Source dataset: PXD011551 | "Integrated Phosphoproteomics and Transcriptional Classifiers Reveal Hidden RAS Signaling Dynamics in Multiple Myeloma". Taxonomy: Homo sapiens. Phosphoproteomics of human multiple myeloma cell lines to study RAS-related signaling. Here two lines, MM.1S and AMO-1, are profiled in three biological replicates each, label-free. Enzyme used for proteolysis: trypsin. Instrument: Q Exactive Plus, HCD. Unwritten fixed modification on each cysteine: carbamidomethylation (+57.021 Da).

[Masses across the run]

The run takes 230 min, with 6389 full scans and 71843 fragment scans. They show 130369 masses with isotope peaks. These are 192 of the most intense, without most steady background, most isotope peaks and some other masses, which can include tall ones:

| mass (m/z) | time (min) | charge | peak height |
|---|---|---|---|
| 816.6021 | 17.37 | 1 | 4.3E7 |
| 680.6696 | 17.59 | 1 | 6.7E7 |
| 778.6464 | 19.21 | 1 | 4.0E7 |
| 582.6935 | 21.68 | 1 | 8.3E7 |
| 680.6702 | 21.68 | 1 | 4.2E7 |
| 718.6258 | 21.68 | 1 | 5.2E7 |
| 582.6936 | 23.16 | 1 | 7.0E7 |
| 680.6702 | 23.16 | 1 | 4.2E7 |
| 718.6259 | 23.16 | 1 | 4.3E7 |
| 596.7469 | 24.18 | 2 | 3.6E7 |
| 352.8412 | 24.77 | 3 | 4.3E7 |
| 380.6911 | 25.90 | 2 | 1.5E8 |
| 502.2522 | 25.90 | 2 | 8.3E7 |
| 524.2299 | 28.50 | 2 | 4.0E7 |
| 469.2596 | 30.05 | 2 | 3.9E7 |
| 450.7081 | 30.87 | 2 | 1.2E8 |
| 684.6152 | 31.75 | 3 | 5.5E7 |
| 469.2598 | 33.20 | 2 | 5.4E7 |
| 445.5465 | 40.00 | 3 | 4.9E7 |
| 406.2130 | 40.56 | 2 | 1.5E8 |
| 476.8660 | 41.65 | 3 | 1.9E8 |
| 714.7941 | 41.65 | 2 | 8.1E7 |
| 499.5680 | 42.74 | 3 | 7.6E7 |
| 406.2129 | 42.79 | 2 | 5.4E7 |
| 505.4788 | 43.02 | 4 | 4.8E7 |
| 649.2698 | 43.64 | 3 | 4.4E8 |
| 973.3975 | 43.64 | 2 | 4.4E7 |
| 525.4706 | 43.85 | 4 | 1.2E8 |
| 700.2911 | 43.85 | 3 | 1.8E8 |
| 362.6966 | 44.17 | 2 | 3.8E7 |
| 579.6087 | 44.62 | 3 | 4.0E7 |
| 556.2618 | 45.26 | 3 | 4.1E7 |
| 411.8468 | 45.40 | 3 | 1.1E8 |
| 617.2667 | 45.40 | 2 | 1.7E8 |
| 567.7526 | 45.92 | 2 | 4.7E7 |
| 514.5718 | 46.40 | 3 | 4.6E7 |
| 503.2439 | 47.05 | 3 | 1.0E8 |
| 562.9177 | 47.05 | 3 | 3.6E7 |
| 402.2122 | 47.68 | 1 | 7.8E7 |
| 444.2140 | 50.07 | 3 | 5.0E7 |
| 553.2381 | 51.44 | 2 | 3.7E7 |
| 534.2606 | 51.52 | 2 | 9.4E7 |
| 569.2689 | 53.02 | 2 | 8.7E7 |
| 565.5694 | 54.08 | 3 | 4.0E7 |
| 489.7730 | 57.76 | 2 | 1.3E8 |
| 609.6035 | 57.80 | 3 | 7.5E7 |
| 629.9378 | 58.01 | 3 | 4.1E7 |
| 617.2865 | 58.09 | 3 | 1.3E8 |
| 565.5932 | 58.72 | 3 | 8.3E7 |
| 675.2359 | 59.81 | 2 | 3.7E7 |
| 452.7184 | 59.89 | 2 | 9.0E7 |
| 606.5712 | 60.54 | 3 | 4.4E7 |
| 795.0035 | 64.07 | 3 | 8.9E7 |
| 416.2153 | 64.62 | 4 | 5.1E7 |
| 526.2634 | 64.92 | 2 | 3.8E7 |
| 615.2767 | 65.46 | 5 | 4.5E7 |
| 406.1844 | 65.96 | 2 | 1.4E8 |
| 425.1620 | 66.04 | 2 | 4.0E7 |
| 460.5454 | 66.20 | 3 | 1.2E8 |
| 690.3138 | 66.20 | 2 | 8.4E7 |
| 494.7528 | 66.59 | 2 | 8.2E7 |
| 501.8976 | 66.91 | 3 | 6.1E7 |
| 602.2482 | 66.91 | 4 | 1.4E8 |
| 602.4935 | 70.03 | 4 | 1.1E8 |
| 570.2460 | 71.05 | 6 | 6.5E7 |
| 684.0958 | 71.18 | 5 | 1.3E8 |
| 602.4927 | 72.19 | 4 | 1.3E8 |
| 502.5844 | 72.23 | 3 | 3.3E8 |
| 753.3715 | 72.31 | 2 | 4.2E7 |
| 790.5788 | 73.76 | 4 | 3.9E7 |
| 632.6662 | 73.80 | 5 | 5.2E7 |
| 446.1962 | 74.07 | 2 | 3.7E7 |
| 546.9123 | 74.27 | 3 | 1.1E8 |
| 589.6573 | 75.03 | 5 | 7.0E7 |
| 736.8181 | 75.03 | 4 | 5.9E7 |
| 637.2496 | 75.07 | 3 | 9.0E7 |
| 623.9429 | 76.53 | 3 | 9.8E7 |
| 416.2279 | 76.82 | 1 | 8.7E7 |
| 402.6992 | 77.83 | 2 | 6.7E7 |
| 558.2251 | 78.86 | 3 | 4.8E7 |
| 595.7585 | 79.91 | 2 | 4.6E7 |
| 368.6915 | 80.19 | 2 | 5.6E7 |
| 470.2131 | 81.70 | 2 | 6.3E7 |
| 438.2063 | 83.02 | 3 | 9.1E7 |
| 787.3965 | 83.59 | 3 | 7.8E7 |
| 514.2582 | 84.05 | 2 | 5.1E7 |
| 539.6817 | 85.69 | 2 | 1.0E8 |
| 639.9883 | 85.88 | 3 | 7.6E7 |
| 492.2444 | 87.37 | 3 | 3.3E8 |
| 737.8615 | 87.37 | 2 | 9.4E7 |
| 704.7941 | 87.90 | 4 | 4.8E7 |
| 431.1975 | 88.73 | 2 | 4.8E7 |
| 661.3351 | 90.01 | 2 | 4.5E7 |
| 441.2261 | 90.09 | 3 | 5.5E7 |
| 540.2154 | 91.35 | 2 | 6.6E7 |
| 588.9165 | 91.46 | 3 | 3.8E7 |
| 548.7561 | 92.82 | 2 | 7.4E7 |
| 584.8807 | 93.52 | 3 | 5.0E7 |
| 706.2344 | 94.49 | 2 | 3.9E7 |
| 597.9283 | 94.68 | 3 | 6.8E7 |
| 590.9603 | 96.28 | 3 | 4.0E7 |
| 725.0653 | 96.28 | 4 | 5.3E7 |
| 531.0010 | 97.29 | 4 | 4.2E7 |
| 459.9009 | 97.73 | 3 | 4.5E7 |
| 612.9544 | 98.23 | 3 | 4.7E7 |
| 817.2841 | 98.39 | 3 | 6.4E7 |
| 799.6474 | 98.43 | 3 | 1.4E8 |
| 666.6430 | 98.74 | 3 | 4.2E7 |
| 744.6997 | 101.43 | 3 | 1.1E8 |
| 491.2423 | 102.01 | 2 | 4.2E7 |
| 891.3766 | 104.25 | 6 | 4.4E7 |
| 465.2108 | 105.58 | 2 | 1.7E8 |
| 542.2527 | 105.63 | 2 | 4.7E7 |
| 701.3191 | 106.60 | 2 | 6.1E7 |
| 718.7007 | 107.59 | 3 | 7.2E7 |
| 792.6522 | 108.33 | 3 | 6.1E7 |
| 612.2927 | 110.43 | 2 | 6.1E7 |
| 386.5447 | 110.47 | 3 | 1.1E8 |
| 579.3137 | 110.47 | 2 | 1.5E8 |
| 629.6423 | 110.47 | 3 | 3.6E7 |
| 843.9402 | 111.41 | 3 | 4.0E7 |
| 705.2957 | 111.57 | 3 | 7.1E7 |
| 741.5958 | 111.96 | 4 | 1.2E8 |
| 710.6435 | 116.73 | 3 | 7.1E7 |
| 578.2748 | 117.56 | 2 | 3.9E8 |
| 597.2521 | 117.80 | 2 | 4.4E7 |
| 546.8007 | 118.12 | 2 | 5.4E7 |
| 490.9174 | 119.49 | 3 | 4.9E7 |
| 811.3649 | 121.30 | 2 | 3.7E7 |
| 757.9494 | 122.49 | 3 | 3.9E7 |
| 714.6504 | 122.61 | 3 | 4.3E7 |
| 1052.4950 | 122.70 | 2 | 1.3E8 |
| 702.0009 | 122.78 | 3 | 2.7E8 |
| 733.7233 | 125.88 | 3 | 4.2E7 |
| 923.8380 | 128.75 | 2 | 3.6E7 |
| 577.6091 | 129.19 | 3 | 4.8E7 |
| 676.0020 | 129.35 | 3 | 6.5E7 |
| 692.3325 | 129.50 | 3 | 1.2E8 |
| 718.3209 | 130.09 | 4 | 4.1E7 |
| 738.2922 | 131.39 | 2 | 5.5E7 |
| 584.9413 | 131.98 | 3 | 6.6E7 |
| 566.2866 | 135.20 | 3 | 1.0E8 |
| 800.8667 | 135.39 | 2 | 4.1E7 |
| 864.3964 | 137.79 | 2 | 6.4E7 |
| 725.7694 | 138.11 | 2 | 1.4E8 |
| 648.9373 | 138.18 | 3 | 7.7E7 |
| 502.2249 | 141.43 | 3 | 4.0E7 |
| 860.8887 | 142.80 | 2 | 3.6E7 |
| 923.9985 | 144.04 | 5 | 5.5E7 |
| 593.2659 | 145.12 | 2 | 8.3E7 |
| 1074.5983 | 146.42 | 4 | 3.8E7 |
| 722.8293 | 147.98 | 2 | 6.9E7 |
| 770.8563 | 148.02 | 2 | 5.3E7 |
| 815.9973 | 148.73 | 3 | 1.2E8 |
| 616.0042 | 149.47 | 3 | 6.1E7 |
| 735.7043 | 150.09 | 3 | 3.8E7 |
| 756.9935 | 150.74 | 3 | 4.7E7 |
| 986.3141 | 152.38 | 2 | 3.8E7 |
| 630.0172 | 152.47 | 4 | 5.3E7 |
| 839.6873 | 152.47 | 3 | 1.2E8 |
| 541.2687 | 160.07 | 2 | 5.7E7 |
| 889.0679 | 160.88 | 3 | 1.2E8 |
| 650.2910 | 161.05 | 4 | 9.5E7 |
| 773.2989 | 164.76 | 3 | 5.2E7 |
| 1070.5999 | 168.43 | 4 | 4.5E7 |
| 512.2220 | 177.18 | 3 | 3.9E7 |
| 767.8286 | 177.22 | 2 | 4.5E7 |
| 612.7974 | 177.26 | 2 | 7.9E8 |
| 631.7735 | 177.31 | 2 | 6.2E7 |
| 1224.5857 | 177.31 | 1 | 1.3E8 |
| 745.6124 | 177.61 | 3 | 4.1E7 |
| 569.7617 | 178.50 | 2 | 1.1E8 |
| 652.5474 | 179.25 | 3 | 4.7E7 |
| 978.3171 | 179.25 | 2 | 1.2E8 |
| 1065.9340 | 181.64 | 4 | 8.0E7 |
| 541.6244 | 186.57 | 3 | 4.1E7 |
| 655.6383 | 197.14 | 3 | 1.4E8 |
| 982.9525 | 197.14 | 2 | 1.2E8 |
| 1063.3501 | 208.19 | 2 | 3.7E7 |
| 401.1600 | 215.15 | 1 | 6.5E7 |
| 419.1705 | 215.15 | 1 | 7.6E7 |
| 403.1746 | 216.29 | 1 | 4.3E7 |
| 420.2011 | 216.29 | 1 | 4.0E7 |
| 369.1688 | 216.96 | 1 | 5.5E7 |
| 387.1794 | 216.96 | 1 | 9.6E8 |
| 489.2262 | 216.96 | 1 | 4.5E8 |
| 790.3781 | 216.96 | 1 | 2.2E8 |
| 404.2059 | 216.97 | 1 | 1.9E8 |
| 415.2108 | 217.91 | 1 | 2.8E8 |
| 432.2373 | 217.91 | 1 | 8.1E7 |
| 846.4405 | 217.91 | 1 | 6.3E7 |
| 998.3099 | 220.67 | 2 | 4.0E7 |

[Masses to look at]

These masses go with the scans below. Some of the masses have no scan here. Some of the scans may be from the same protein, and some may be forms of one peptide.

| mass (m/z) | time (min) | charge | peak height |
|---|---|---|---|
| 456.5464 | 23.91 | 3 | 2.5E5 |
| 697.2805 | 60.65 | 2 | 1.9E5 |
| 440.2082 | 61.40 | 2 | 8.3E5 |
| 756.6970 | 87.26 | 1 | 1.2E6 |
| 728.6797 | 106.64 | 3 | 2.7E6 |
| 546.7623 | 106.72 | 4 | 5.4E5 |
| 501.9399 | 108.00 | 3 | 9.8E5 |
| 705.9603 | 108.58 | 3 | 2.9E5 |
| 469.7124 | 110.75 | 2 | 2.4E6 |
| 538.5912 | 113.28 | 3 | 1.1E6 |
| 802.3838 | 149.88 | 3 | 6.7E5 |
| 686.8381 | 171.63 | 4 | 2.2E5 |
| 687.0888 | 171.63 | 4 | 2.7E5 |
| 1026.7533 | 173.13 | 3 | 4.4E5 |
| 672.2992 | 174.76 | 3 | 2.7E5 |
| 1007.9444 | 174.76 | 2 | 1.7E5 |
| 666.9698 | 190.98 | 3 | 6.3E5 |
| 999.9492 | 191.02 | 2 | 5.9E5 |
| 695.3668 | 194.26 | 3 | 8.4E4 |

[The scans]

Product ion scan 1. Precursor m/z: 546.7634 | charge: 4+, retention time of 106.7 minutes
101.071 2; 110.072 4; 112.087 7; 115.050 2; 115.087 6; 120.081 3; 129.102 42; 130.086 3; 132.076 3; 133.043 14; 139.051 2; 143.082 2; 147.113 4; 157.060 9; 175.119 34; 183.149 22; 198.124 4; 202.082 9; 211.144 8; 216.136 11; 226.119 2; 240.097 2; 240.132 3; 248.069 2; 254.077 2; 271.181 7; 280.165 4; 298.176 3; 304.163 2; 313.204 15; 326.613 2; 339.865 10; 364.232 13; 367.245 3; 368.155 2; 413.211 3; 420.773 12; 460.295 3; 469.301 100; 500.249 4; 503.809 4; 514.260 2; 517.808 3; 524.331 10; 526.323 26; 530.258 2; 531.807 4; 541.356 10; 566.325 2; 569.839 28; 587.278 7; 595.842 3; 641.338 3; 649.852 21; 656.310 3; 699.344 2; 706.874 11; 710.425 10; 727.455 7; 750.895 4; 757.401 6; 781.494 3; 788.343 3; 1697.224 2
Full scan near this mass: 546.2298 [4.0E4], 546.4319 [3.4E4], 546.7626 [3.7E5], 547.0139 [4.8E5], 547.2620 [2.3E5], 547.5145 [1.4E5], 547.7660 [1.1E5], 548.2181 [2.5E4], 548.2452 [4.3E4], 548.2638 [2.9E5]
First choice: SKS(+79.97)QSSSNCSNPISVPLRR
Chance of being right: 0.60
Close rivals: SKSQS(+79.97)SSNCSNPISVPLRR (0.15); S(+79.97)KSQSSSNCSNPISVPLRR (0.10); SKSQSS(+79.97)SNCSNPISVPLRR (0.05)
Localization is not certain.
From: Insulin receptor substrate 1 (IRS1, P35568)
Matched peaks for the leading candidate: 101.071 [Q immonium], 112.087 [R-NH3 immonium], 133.043 [C(cam) immonium], 143.082 [b3-H3PO4²⁺], 175.119 [y1], 183.149 [internal PI-CO], 198.124 [b2-H2O], 202.082 [internal SN], 211.144 [internal PI], 216.136 [b2], 248.069 [internal CS], 271.181 [y4²⁺], 280.165 [internal PIS-H2O], 298.176 [internal PIS], 313.204 [y8³⁺], 364.232 [y6²⁺], 367.245 [internal PLR], 413.211 [b4-H3PO4], 420.773 [y7²⁺], 460.295 [y8-H2O²⁺], 469.301 [y8²⁺], 500.249 [b5-H3PO4], 517.808 [y9-NH3²⁺], 524.331 [y4-NH3], 526.323 [y9²⁺], 541.356 [y4], 569.839 [y10²⁺], 587.278 [b6-H3PO4], 641.338 [y11-NH3²⁺], 649.852 [y11²⁺], 706.874 [y12²⁺], 710.425 [y6-NH3], 727.455 [y6], 788.343 [b8-H3PO4]

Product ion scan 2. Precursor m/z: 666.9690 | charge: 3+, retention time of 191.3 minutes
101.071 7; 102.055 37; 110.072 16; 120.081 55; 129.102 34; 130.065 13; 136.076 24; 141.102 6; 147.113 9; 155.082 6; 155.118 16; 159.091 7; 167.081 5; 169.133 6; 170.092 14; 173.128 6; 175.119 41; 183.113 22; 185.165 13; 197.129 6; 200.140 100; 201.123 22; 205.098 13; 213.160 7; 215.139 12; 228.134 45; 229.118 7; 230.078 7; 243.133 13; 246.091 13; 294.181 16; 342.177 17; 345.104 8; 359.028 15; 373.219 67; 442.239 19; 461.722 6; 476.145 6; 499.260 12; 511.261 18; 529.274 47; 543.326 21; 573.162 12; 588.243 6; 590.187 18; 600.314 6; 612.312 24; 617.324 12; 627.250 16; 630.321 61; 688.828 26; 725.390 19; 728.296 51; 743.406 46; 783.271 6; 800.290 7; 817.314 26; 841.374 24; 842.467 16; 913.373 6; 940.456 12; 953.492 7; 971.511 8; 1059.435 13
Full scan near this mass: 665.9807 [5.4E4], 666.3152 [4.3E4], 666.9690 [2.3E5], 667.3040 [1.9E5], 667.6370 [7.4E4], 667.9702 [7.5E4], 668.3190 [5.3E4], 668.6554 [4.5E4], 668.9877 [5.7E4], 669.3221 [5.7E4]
First choice: NINMDNDLEVLTSS(+79.97)PTR
Chance of being right: 0.98
From: Ubiquitin carboxyl-terminal hydrolase 16 (USP16, Q9Y5T5)
Matched peaks: 102.055 [E immonium], 175.119 [y1], 185.165 [internal VL-CO], 197.129 [internal LT-H2O], 200.140 [a2], 201.123 [internal DL-CO], 213.160 [internal VL], 215.139 [internal LT], 228.134 [b2], 229.118 [internal DL], 230.078 [internal DN], 243.133 [internal LE], 246.091 [internal NM], 342.177 [b3], 345.104 [internal DND], 373.219 [y3], 442.239 [y4-H3PO4], 461.722 [y8-H2O²⁺], 476.145 [internal MDND], 529.274 [y5-H3PO4], 588.243 [b5], 600.314 [y11-H3PO4²⁺], 627.250 [y5], 630.321 [y6-H3PO4], 728.296 [y6], 743.406 [y7-H3PO4], 800.290 [b7-NH3], 817.314 [b7], 841.374 [y7], 842.467 [y8-H3PO4], 913.373 [b8-NH3], 940.456 [y8], 971.511 [y9-H3PO4], 1059.435 [b9]

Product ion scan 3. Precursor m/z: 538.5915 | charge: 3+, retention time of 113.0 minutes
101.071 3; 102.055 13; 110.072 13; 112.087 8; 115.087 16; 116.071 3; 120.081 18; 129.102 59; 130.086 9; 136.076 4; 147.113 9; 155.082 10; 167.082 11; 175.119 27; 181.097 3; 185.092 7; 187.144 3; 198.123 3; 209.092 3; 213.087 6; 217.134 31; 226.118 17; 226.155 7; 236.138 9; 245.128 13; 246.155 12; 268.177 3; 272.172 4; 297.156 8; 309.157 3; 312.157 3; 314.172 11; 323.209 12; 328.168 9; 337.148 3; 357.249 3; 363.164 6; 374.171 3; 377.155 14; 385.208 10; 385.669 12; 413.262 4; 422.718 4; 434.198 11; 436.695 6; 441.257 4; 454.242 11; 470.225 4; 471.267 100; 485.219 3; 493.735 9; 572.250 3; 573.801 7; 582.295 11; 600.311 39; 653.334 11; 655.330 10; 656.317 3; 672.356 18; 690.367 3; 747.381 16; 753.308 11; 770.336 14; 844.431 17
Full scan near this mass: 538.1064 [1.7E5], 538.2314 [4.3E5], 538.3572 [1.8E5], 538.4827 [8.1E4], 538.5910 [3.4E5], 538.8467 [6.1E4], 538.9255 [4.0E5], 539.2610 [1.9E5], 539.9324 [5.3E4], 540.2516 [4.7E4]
First choice: KRS(+79.97)FGNPFEPQAR
Chance of being right: 0.99
From: Calcium/calmodulin-dependent protein kinase kinase 1 (CAMKK1, Q8N5S9)
Matched peaks: 101.071 [Q immonium], 102.055 [E immonium], 112.087 [R-NH3 immonium], 120.081 [F immonium], 175.119 [y1], 198.123 [internal PQ-CO], 217.134 [internal PF-CO], 226.118 [internal PQ], 236.138 [y4²⁺], 245.128 [internal PF], 246.155 [y2], 268.177 [b2-NH3], 297.156 [internal PQA], 374.171 [internal PFE], 377.155 [b6-NH3²⁺], 385.208 [b7-H3PO4²⁺], 385.669 [b6²⁺], 422.718 [y7²⁺], 434.198 [b7²⁺], 454.242 [y4-NH3], 471.267 [y4], 572.250 [b9²⁺], 582.295 [y5-H2O], 600.311 [y5], 672.356 [b6-H3PO4], 747.381 [y6], 753.308 [b6-NH3], 770.336 [b6], 844.431 [y7]

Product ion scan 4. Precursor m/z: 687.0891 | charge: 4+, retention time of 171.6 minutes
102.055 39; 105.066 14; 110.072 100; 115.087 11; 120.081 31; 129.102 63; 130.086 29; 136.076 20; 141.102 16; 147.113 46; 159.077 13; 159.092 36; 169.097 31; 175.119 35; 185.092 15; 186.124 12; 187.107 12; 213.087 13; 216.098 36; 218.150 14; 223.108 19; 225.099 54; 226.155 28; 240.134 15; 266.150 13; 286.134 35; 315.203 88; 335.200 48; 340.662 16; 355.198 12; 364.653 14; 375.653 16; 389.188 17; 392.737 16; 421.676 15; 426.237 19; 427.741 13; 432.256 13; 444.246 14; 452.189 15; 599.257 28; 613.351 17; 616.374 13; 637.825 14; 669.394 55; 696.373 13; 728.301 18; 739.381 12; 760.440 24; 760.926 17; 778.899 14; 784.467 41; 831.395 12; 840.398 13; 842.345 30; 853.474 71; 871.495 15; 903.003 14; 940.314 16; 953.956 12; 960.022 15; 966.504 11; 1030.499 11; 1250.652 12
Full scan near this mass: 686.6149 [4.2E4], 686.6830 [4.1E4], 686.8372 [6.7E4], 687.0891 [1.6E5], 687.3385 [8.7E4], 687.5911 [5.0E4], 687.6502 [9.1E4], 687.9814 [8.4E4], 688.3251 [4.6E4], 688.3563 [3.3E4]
First choice: HSS(+79.97)ASFENVWLRPGELGGAPKEPAK as its M+1 isotope
Chance of being right: 0.50
Close rivals: HSSAS(+79.97)FENVWLRPGELGGAPKEPAK as its M+1 isotope (0.45)
Localization is not certain.
From: Insulin receptor substrate 1 (IRS1, P35568)
Matched peaks for the leading candidate: 102.055 [E immonium], 110.072 [H immonium], 120.081 [F immonium], 129.102 [y1-H2O], 130.086 [y1-NH3], 141.102 [internal AP-CO], 147.113 [y1], 159.077 [internal AS], 159.092 [W immonium], 169.097 [internal AP], 218.150 [y2], 225.099 [b2], 226.155 [internal PK], 315.203 [y3], 335.200 [y6²⁺], 355.198 [internal PKE], 364.653 [b7-H3PO4²⁺], 421.676 [b8-H3PO4²⁺], 426.237 [y4-H2O], 427.741 [y9²⁺], 444.246 [y4], 452.189 [b5-H3PO4], 599.257 [b6-H3PO4], 669.394 [y6], 728.301 [b7-H3PO4], 760.440 [y15²⁺], 840.398 [b15-H3PO4²⁺], 842.345 [b8-H3PO4], 853.474 [y16²⁺], 903.003 [y17²⁺], 940.314 [b8], 953.956 [b18-H3PO4²⁺], 960.022 [y18²⁺]

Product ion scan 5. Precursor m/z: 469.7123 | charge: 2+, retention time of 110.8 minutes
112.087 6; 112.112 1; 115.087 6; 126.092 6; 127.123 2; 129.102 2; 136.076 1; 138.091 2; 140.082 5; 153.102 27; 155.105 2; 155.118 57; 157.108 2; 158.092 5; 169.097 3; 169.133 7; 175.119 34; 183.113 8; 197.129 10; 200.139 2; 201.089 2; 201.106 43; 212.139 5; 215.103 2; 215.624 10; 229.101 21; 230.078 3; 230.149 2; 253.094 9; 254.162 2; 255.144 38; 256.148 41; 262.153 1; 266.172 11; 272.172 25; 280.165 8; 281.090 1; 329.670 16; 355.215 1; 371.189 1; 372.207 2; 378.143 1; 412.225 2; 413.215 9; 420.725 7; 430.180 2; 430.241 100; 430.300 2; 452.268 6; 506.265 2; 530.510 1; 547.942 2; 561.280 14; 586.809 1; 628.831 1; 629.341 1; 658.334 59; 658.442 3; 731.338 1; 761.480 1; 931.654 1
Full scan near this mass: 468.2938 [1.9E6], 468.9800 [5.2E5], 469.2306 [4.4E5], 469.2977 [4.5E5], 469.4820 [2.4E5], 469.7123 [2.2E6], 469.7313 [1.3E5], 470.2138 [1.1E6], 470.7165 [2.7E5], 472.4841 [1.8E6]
First choice: S(+79.97)IPMPASR
Chance of being right: 0.99
From: Insulin receptor substrate 1 (IRS1, P35568)
Matched peaks: 112.087 [R-NH3 immonium], 157.108 [y1-H2O], 158.092 [y1-NH3], 169.097 [internal PA], 175.119 [y1], 183.113 [b2-H3PO4], 201.106 [internal PM-CO], 215.624 [y4²⁺], 229.101 [internal PM], 253.094 [a2], 262.153 [y2], 280.165 [b3-H3PO4], 281.090 [b2], 329.670 [y6²⁺], 378.143 [b3], 413.215 [y4-NH3], 420.725 [prec-H3PO4²⁺], 430.241 [y4], 561.280 [y5], 658.334 [y6]

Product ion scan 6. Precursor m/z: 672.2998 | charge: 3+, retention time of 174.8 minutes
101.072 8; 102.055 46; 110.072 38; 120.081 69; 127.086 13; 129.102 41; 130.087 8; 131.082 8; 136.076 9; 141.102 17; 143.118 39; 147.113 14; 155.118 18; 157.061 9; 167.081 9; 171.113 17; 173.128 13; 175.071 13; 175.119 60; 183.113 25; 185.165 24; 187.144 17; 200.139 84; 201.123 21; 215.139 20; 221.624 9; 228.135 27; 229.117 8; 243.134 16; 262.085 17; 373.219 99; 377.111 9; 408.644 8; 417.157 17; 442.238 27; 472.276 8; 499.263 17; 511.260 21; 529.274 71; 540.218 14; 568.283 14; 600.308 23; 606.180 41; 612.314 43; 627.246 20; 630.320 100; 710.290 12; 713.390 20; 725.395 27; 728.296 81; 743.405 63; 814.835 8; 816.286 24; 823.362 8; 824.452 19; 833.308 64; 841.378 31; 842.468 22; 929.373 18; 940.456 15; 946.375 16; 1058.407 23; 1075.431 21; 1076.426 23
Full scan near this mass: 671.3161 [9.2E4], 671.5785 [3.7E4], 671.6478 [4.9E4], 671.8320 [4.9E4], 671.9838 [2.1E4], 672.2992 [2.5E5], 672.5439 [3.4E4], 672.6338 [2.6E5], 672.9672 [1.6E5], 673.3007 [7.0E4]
Against scan 2, this peptide measures about 15.99 Da heavier. The peaks in common include that scan's b2, y1, y3, y5, y6, y7 and y8. Shifted by that mass: scan 2's b7 to 833.308, b9 to 1075.431.
First choice: NINM(+15.99)DNDLEVLTSS(+79.97)PTR
Chance of being right: 0.99
From: Ubiquitin carboxyl-terminal hydrolase 16 (USP16, Q9Y5T5)
Matched peaks: 102.055 [E immonium], 175.119 [y1], 187.144 [internal LT-CO], 200.139 [a2], 201.123 [internal DL-CO], 215.139 [internal LT], 221.624 [y4-H3PO4²⁺], 228.135 [b2], 229.117 [internal DL], 243.134 [internal LE], 262.085 [internal NM(+15.99)], 373.219 [y3], 377.111 [internal NM(+15.99)D], 442.238 [y4-H3PO4], 529.274 [y5-H3PO4], 540.218 [y4], 600.308 [y11-H3PO4²⁺], 627.246 [y5], 630.320 [y6-H3PO4], 710.290 [y6-H2O], 728.296 [y6], 743.405 [y7-H3PO4], 816.286 [b7-NH3], 823.362 [y7-H2O], 833.308 [b7], 841.378 [y7], 842.468 [y8-H3PO4], 929.373 [b8-NH3], 940.456 [y8], 946.375 [b8], 1058.407 [b9-NH3], 1075.431 [b9], 1076.426 [b9+i]

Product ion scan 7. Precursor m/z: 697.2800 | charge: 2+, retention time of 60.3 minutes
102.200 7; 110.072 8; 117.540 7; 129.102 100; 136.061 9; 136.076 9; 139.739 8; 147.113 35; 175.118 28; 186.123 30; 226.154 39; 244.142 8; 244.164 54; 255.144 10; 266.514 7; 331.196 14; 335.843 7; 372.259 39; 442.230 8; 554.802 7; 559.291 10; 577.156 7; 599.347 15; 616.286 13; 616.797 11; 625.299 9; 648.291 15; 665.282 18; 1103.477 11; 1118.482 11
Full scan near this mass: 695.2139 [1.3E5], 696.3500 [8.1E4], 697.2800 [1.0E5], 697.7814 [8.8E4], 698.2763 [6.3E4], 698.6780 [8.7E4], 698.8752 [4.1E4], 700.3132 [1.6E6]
First choice: KGS(+79.97)GDYM(+15.99)PMSPK
Chance of being right: 0.85
Close rivals: KGSGDY(+79.97)M(+15.99)PMSPK (0.10)
Localization is not certain.
From: Insulin receptor substrate 1 (IRS1, P35568)
Matched peaks for the leading candidate: 129.102 [y1-H2O], 136.076 [Y immonium], 147.113 [y1], 186.123 [b2], 226.154 [y2-H2O], 244.164 [y2], 255.144 [b3-H3PO4], 331.196 [y3], 559.291 [y5], 648.291 [prec-H3PO4²⁺], 665.282 [prec-CH4SO²⁺]

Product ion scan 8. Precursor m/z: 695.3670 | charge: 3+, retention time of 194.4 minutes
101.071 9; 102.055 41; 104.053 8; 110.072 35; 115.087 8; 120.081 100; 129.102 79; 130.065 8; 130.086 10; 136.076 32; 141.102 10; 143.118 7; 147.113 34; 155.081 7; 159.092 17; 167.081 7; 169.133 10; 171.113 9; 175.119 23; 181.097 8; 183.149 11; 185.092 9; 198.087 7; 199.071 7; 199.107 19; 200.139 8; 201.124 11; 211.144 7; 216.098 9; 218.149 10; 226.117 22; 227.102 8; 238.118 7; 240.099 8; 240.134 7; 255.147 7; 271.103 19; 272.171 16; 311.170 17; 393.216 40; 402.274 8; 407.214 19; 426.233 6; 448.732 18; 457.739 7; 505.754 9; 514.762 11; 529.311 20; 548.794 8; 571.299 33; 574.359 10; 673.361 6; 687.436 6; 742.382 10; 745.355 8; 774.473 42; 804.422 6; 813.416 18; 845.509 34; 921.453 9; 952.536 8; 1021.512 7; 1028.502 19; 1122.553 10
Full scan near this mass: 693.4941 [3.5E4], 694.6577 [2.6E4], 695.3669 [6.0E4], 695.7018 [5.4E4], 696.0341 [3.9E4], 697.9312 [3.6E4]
First choice: RSATLSGS(+79.97)ATNLASLTAALAK
Chance of being right: 0.90
Close rivals: RSATLS(+79.97)GSATNLASLTAALAK (0.05)
Localization is not certain.
From: Kinesin-like protein KIF13B (KIF13B, Q9NQT8)
Matched peaks for the leading candidate: 129.102 [y1-H2O], 130.086 [y1-NH3], 147.113 [y1], 200.139 [y2-H2O], 201.124 [y2-NH3], 218.149 [y2], 402.274 [y4], 407.214 [b9-H3PO4²⁺], 457.739 [b10-H3PO4²⁺], 514.762 [b11-H3PO4²⁺], 529.311 [b5], 571.299 [b12-H3PO4²⁺], 574.359 [y6], 673.361 [b7], 687.436 [y7], 742.382 [b8-H3PO4], 774.473 [y8], 813.416 [b9-H3PO4], 845.509 [y9], 1028.502 [b11-H3PO4]

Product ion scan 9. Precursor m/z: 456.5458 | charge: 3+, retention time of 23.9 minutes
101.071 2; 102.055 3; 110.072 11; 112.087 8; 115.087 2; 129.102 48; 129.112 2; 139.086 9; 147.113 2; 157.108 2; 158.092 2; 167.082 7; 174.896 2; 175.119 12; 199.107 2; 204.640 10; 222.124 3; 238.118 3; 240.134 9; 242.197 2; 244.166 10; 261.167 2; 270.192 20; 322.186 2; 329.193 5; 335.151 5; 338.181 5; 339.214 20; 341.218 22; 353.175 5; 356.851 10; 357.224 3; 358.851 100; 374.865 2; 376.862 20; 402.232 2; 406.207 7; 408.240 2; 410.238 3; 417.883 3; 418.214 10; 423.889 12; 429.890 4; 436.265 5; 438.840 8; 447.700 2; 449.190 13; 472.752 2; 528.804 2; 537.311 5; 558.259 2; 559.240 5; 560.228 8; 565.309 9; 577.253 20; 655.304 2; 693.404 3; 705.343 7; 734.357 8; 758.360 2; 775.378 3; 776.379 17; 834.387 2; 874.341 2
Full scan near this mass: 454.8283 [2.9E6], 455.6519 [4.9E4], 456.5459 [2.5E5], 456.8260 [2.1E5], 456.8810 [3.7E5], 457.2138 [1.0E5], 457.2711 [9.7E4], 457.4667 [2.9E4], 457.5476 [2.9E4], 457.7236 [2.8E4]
First choice: RLS(+79.97)PEKQNCR
Chance of being right: 0.99
From: Kinesin-like protein KIF13B (KIF13B, Q9NQT8)
Matched peaks: 101.071 [Q immonium], 102.055 [E immonium], 112.087 [R-NH3 immonium], 129.112 [a1], 157.108 [y1-H2O], 158.092 [y1-NH3], 175.119 [y1], 242.197 [a2], 270.192 [b2], 335.151 [y2], 339.214 [b3-H3PO4], 353.175 [y5²⁺], 423.889 [prec-H3PO4³⁺], 436.265 [b4-H3PO4], 449.190 [y3], 559.240 [y4-H2O], 560.228 [y4-NH3], 565.309 [b5-H3PO4], 577.253 [y4], 693.404 [b6-H3PO4], 705.343 [y5], 834.387 [y6]

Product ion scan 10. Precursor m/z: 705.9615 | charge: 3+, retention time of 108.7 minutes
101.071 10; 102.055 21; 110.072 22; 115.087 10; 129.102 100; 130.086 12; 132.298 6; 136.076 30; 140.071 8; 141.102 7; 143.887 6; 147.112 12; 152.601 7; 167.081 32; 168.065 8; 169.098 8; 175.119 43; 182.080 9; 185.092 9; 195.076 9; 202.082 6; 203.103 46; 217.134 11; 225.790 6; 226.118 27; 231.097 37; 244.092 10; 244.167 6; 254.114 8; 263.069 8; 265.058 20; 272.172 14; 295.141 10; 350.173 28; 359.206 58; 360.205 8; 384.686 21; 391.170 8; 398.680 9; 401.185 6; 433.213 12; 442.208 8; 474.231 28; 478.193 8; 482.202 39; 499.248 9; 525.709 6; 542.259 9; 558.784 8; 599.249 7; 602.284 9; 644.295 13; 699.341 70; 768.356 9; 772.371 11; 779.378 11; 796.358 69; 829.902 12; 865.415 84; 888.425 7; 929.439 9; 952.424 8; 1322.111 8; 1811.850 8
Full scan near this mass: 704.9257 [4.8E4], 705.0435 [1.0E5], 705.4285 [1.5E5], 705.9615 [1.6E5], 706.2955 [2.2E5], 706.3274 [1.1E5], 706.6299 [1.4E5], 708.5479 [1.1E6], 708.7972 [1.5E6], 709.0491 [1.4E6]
First choice: TEM(+15.99)DKSPFNSPS(+79.97)PQDSPR
Chance of being right: 0.99
From: Nuclear factor 1 C-type (NFIC, P08651)
Matched peaks: 101.071 [Q immonium], 102.055 [E immonium], 167.081 [internal SP-H2O], 175.119 [y1], 185.092 [internal SP], 202.082 [internal NS], 203.103 [a2], 226.118 [internal PQ], 231.097 [b2], 244.092 [internal QD], 263.069 [internal M(+15.99)D], 265.058 [internal PS(+79.97)], 272.172 [y2], 350.173 [y6²⁺], 359.206 [y3], 384.686 [y7-H3PO4²⁺], 433.213 [y8-H3PO4²⁺], 474.231 [y4], 478.193 [internal M(+15.99)DKS], 482.202 [y8²⁺], 525.709 [y9²⁺], 602.284 [y5], 699.341 [y6], 768.356 [y7-H3PO4], 865.415 [y8-H3PO4], 952.424 [b8]

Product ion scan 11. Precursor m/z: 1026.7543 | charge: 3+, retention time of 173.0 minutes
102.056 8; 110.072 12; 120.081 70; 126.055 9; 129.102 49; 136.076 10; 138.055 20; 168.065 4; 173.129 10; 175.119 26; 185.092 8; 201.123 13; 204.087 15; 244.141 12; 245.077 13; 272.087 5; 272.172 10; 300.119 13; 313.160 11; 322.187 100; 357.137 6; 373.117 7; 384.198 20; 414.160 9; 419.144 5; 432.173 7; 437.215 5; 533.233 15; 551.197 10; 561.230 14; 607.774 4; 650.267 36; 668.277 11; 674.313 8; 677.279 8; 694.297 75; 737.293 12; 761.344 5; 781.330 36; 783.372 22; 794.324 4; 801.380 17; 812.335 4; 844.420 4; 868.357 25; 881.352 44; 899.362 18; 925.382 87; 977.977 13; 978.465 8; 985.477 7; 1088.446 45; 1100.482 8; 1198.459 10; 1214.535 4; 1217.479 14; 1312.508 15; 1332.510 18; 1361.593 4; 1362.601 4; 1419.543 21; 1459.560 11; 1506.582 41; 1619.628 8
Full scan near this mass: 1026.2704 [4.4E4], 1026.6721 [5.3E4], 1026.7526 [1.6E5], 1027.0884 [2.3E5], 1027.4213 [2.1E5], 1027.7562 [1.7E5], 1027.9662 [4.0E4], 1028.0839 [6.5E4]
First choice: RSS(+79.97)ASVSGSPSDGGFISSDEYGSSPCDFR
Chance of being right: 0.70
Close rivals: RS(+79.97)SASVSGSPSDGGFISSDEYGSSPCDFR (0.25)
Localization is not certain.
From: Insulin receptor substrate 1 (IRS1, P35568)
Matched peaks for the leading candidate: 102.056 [E immonium], 120.081 [F immonium], 136.076 [Y immonium], 173.129 [internal IS-CO], 175.119 [y1], 185.092 [internal SP], 201.123 [internal IS], 244.141 [b2], 245.077 [internal DE], 300.119 [internal PSD], 313.160 [b3-H3PO4], 322.187 [y2], 357.137 [internal PSDG], 373.117 [internal PCD], 384.198 [b4-H3PO4], 414.160 [internal PSDGG], 419.144 [internal SSDE], 437.215 [y3], 551.197 [b5-H2O], 561.230 [internal PSDGGF], 607.774 [b14-H3PO4²⁺], 650.267 [b6-H2O], 668.277 [b6], 677.279 [y5-NH3], 694.297 [y5], 737.293 [b7-H2O], 781.330 [y6], 794.324 [b8-H2O], 801.380 [b9-H3PO4], 812.335 [b8], 868.357 [y7], 881.352 [b9-H2O], 899.362 [b9], 925.382 [y8], 985.477 [b11-H3PO4], 1088.446 [y9], 1100.482 [b12-H3PO4], 1198.459 [b12], 1214.535 [b14-H3PO4], 1217.479 [y10], 1312.508 [b14], 1332.510 [y11], 1361.593 [b15-H3PO4], 1362.601 [b15-H3PO4+i], 1419.543 [y12], 1459.560 [b15], 1506.582 [y13]

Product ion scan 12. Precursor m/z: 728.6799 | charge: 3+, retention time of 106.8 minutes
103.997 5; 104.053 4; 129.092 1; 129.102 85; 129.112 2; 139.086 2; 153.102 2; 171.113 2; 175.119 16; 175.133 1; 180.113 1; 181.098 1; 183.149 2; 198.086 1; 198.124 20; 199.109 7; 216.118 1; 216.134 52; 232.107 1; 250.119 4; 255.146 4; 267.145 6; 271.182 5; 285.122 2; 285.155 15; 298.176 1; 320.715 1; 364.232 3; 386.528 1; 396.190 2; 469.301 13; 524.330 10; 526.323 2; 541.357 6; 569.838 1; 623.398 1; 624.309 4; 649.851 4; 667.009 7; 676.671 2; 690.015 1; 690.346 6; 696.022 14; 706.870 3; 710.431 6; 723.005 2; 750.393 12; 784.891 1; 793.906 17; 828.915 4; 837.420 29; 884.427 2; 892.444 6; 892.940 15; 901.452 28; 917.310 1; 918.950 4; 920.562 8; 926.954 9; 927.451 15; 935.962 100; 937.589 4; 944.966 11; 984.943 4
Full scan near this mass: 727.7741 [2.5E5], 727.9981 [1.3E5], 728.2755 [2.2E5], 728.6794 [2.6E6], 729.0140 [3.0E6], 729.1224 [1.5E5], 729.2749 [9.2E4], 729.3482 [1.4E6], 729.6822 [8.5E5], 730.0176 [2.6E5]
First choice: SKS(+79.97)QSSSNCSNPISVPLRR
Chance of being right: 0.95
From: Insulin receptor substrate 1 (IRS1, P35568)
Matched peaks: 129.112 [R immonium], 175.119 [y1], 198.124 [b2-H2O], 199.109 [b2-NH3], 216.134 [b2], 271.182 [y4²⁺], 285.155 [b3-H3PO4], 298.176 [internal PIS], 320.715 [y5²⁺], 364.232 [y6²⁺], 469.301 [y8²⁺], 524.330 [y4-NH3], 526.323 [y9²⁺], 541.357 [y4], 569.838 [y10²⁺], 623.398 [y5-NH3], 649.851 [y11²⁺], 696.022 [prec-H3PO4³⁺], 706.870 [y12²⁺], 710.431 [y6-NH3], 723.005 [prec-NH3³⁺], 750.393 [y13²⁺], 784.891 [y14-H2O²⁺], 793.906 [y14²⁺], 828.915 [y15-NH3²⁺], 837.420 [y15²⁺], 892.444 [y16-H2O²⁺], 892.940 [y16-NH3²⁺], 901.452 [y16²⁺], 920.562 [y8-NH3], 935.962 [y17-H3PO4²⁺], 937.589 [y8], 984.943 [y17²⁺]

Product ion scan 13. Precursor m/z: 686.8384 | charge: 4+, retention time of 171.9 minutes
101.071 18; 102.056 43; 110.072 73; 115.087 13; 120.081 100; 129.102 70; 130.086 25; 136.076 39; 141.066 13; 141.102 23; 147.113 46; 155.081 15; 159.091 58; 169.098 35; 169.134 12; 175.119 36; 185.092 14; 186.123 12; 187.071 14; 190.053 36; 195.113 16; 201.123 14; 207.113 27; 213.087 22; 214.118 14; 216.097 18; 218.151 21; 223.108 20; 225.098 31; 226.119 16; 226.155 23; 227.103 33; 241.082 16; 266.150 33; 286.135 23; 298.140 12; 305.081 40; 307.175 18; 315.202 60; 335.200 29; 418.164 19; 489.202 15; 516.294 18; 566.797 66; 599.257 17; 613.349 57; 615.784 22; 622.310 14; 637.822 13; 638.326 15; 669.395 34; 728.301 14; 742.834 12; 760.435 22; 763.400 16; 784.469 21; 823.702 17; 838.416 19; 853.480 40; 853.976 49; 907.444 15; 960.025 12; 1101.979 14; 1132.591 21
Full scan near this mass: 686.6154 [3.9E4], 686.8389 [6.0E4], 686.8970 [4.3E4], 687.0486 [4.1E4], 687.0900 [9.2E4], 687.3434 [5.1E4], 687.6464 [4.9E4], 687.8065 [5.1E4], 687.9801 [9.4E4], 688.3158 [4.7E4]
First choice: HSSAS(+79.97)FENVWLRPGELGGAPKEPAK
Chance of being right: 0.55
Close rivals: HSS(+79.97)ASFENVWLRPGELGGAPKEPAK (0.30); HS(+79.97)SASFENVWLRPGELGGAPKEPAK (0.05)
Localization is not certain.
From: Insulin receptor substrate 1 (IRS1, P35568)
Matched peaks for the leading candidate: 102.056 [E immonium], 110.072 [H immonium], 120.081 [F immonium], 129.102 [y1-H2O], 130.086 [y1-NH3], 147.113 [y1], 159.091 [W immonium], 201.123 [y2-NH3], 218.151 [y2], 225.098 [b2], 226.119 [internal GAP], 298.140 [internal EPA], 315.202 [y3], 335.200 [y6²⁺], 599.257 [b6-H3PO4], 669.395 [y6], 728.301 [b7-H3PO4], 760.435 [y15²⁺], 853.480 [y16²⁺], 853.976 [y16²⁺+i], 960.025 [y18²⁺], 1132.591 [y21-H3PO4²⁺]

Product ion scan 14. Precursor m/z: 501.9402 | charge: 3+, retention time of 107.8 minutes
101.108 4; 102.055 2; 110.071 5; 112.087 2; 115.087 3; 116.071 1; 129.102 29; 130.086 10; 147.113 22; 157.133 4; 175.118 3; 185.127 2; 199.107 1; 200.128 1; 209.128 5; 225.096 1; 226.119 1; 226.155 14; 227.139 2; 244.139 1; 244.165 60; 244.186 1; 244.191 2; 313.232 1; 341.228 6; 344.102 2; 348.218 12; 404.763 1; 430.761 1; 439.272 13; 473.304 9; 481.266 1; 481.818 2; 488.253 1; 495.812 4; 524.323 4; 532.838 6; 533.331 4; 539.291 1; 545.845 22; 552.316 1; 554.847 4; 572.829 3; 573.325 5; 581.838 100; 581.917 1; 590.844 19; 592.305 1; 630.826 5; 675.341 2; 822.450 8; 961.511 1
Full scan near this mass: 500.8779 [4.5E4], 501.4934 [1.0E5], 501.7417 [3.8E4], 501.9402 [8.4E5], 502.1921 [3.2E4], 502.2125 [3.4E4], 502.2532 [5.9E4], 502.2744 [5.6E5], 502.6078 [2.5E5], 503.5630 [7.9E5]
First choice: LARPTRLS(+79.97)LGDPK
Chance of being right: 0.98
From: Insulin receptor substrate 1 (IRS1, P35568)
Matched peaks: 101.108 [K immonium], 112.087 [R-NH3 immonium], 129.102 [y1-H2O], 130.086 [y1-NH3], 147.113 [y1], 157.133 [a2], 185.127 [b2], 199.107 [internal PT], 226.155 [y2-H2O], 227.139 [y2-NH3], 244.165 [y2], 313.232 [a3], 341.228 [b3], 348.218 [b6²⁺], 404.763 [b7²⁺], 439.272 [b8-H3PO4²⁺], 495.812 [b9-H3PO4²⁺], 524.323 [b10-H3PO4²⁺], 581.838 [b11-H3PO4²⁺], 630.826 [b11²⁺]

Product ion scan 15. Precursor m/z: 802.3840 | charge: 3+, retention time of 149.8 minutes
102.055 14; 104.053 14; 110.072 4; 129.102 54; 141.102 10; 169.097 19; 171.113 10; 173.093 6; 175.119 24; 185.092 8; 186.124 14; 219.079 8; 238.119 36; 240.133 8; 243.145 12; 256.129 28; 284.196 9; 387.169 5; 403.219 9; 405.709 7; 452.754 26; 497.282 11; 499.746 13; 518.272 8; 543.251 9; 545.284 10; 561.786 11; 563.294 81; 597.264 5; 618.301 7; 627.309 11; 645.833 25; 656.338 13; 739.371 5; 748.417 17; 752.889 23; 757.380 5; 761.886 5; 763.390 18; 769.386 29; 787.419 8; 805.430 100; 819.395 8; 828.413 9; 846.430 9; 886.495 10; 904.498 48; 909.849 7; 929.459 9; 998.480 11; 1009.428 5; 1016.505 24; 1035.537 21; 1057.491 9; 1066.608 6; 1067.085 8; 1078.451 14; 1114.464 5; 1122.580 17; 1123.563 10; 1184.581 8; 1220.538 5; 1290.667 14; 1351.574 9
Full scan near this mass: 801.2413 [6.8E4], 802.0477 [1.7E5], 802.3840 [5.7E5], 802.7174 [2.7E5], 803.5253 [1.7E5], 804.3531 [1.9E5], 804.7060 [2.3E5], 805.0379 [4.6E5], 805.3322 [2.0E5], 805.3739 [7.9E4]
First choice: SRTES(+79.97)ITATSPASMVGGKPGSFR as its M+1 isotope
Chance of being right: 0.40
Close rivals: S(+79.97)RTESITATSPASMVGGKPGSFR as its M+1 isotope (0.20); SRTESITATS(+79.97)PASMVGGKPGSFR as its M+1 isotope (0.15); SRT(+79.97)ESITATSPASMVGGKPGSFR as its M+1 isotope (0.10)
Localization is not certain.
From: Insulin receptor substrate 1 (IRS1, P35568)
Matched peaks for the leading candidate: 102.055 [E immonium], 104.053 [M immonium], 141.102 [internal PA-CO], 169.097 [internal PA], 173.093 [internal TA], 175.119 [y1], 185.092 [internal SP], 186.124 [internal GK], 219.079 [internal SM], 238.119 [internal SPA-H2O], 243.145 [internal GGK], 256.129 [internal SPA], 387.169 [internal PASM], 403.219 [y8²⁺], 452.754 [y9²⁺], 518.272 [y10²⁺], 543.251 [b5-H3PO4], 545.284 [y5-H2O], 561.786 [y11²⁺], 563.294 [y5], 597.264 [b11-H2O²⁺], 645.833 [y13²⁺], 656.338 [b6-H3PO4], 748.417 [y7], 757.380 [b7-H3PO4], 769.386 [prec-H3PO4³⁺], 787.419 [y8-H2O], 805.430 [y8], 828.413 [b8-H3PO4], 886.495 [y9-H2O], 904.498 [y9], 929.459 [b9-H3PO4], 1009.428 [b9-H2O], 1016.505 [b10-H3PO4], 1035.537 [y10], 1114.464 [b10], 1122.580 [y11], 1184.581 [b12-H3PO4], 1290.667 [y13], 1351.574 [b13-H2O]

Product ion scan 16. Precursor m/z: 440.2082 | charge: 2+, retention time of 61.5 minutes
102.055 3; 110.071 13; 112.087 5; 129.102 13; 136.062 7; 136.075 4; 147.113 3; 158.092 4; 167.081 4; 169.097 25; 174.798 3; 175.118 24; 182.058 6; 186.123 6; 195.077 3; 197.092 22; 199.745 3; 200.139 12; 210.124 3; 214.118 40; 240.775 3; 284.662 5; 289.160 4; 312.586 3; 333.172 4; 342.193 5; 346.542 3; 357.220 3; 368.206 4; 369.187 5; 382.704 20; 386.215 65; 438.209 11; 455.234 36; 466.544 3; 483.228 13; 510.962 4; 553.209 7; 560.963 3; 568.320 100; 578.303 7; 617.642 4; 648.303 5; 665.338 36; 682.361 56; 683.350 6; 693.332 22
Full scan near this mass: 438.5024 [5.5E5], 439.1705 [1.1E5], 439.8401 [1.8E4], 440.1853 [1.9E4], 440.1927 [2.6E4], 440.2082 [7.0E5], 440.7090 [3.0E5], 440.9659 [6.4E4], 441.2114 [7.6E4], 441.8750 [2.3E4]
First choice: VNLS(+79.97)PNR
Chance of being right: 0.99
From: Insulin receptor substrate 1 (IRS1, P35568)
Matched peaks: 112.087 [R-NH3 immonium], 158.092 [y1-NH3], 175.118 [y1], 186.123 [a2], 197.092 [b2-NH3], 214.118 [b2], 284.662 [y5-H3PO4²⁺], 289.160 [y2], 368.206 [y3-H2O], 369.187 [y3-NH3], 386.215 [y3], 455.234 [y4-H3PO4], 553.209 [y4], 568.320 [y5-H3PO4], 682.361 [y6-H3PO4]

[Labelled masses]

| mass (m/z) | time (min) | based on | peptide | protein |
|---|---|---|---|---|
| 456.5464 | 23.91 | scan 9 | RLS(+79.97)PEKQNCR | KIF13B |
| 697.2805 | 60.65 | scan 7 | KGS(+79.97)GDYM(+15.99)PMSPK (site uncertain) | IRS1 |
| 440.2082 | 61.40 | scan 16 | VNLS(+79.97)PNR | IRS1 |
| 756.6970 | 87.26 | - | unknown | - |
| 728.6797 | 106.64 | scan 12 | SKS(+79.97)QSSSNCSNPISVPLRR | IRS1 |
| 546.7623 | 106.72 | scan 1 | SKS(+79.97)QSSSNCSNPISVPLRR (site uncertain) | IRS1 |
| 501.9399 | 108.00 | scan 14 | LARPTRLS(+79.97)LGDPK | IRS1 |
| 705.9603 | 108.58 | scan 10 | TEM(+15.99)DKSPFNSPS(+79.97)PQDSPR | NFIC |
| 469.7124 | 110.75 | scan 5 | S(+79.97)IPMPASR | IRS1 |
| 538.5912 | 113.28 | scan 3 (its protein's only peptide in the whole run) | KRS(+79.97)FGNPFEPQAR | CAMKK1 (rests on one peptide) |
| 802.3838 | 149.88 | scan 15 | SRTES(+79.97)ITATSPASMVGGKPGSFR as its M+1 isotope (site uncertain) | IRS1 |
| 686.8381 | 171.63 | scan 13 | HSSAS(+79.97)FENVWLRPGELGGAPKEPAK (site uncertain) | IRS1 |
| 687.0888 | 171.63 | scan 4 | HSS(+79.97)ASFENVWLRPGELGGAPKEPAK as its M+1 isotope (site uncertain) | IRS1 |
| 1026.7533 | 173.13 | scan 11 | RSS(+79.97)ASVSGSPSDGGFISSDEYGSSPCDFR (site uncertain) | IRS1 |
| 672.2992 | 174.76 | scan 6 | NINM(+15.99)DNDLEVLTSS(+79.97)PTR | USP16 |
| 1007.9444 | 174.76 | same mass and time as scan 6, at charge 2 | NINM(+15.99)DNDLEVLTSS(+79.97)PTR | USP16 |
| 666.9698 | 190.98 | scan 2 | NINMDNDLEVLTSS(+79.97)PTR | USP16 |
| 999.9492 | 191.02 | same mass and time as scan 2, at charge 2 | NINMDNDLEVLTSS(+79.97)PTR | USP16 |
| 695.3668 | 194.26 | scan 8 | RSATLSGS(+79.97)ATNLASLTAALAK (site uncertain) | KIF13B |

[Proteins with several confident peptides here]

- Scans 1, 4, 5, 7, 11, 12, 13, 14, 15 and 16: 8 peptides of Insulin receptor substrate 1 (IRS1, P35568). These scans cover residues 268-286, 303-325, 374-381, 411-439, 627-638, 855-867, 1075-1081 and 1141-1165 of its 1242 residues.
- Scans 8 and 9: 2 peptides of Kinesin-like protein KIF13B (KIF13B, Q9NQT8). These scans cover residues 643-652 and 1790-1810 of its 1826 residues.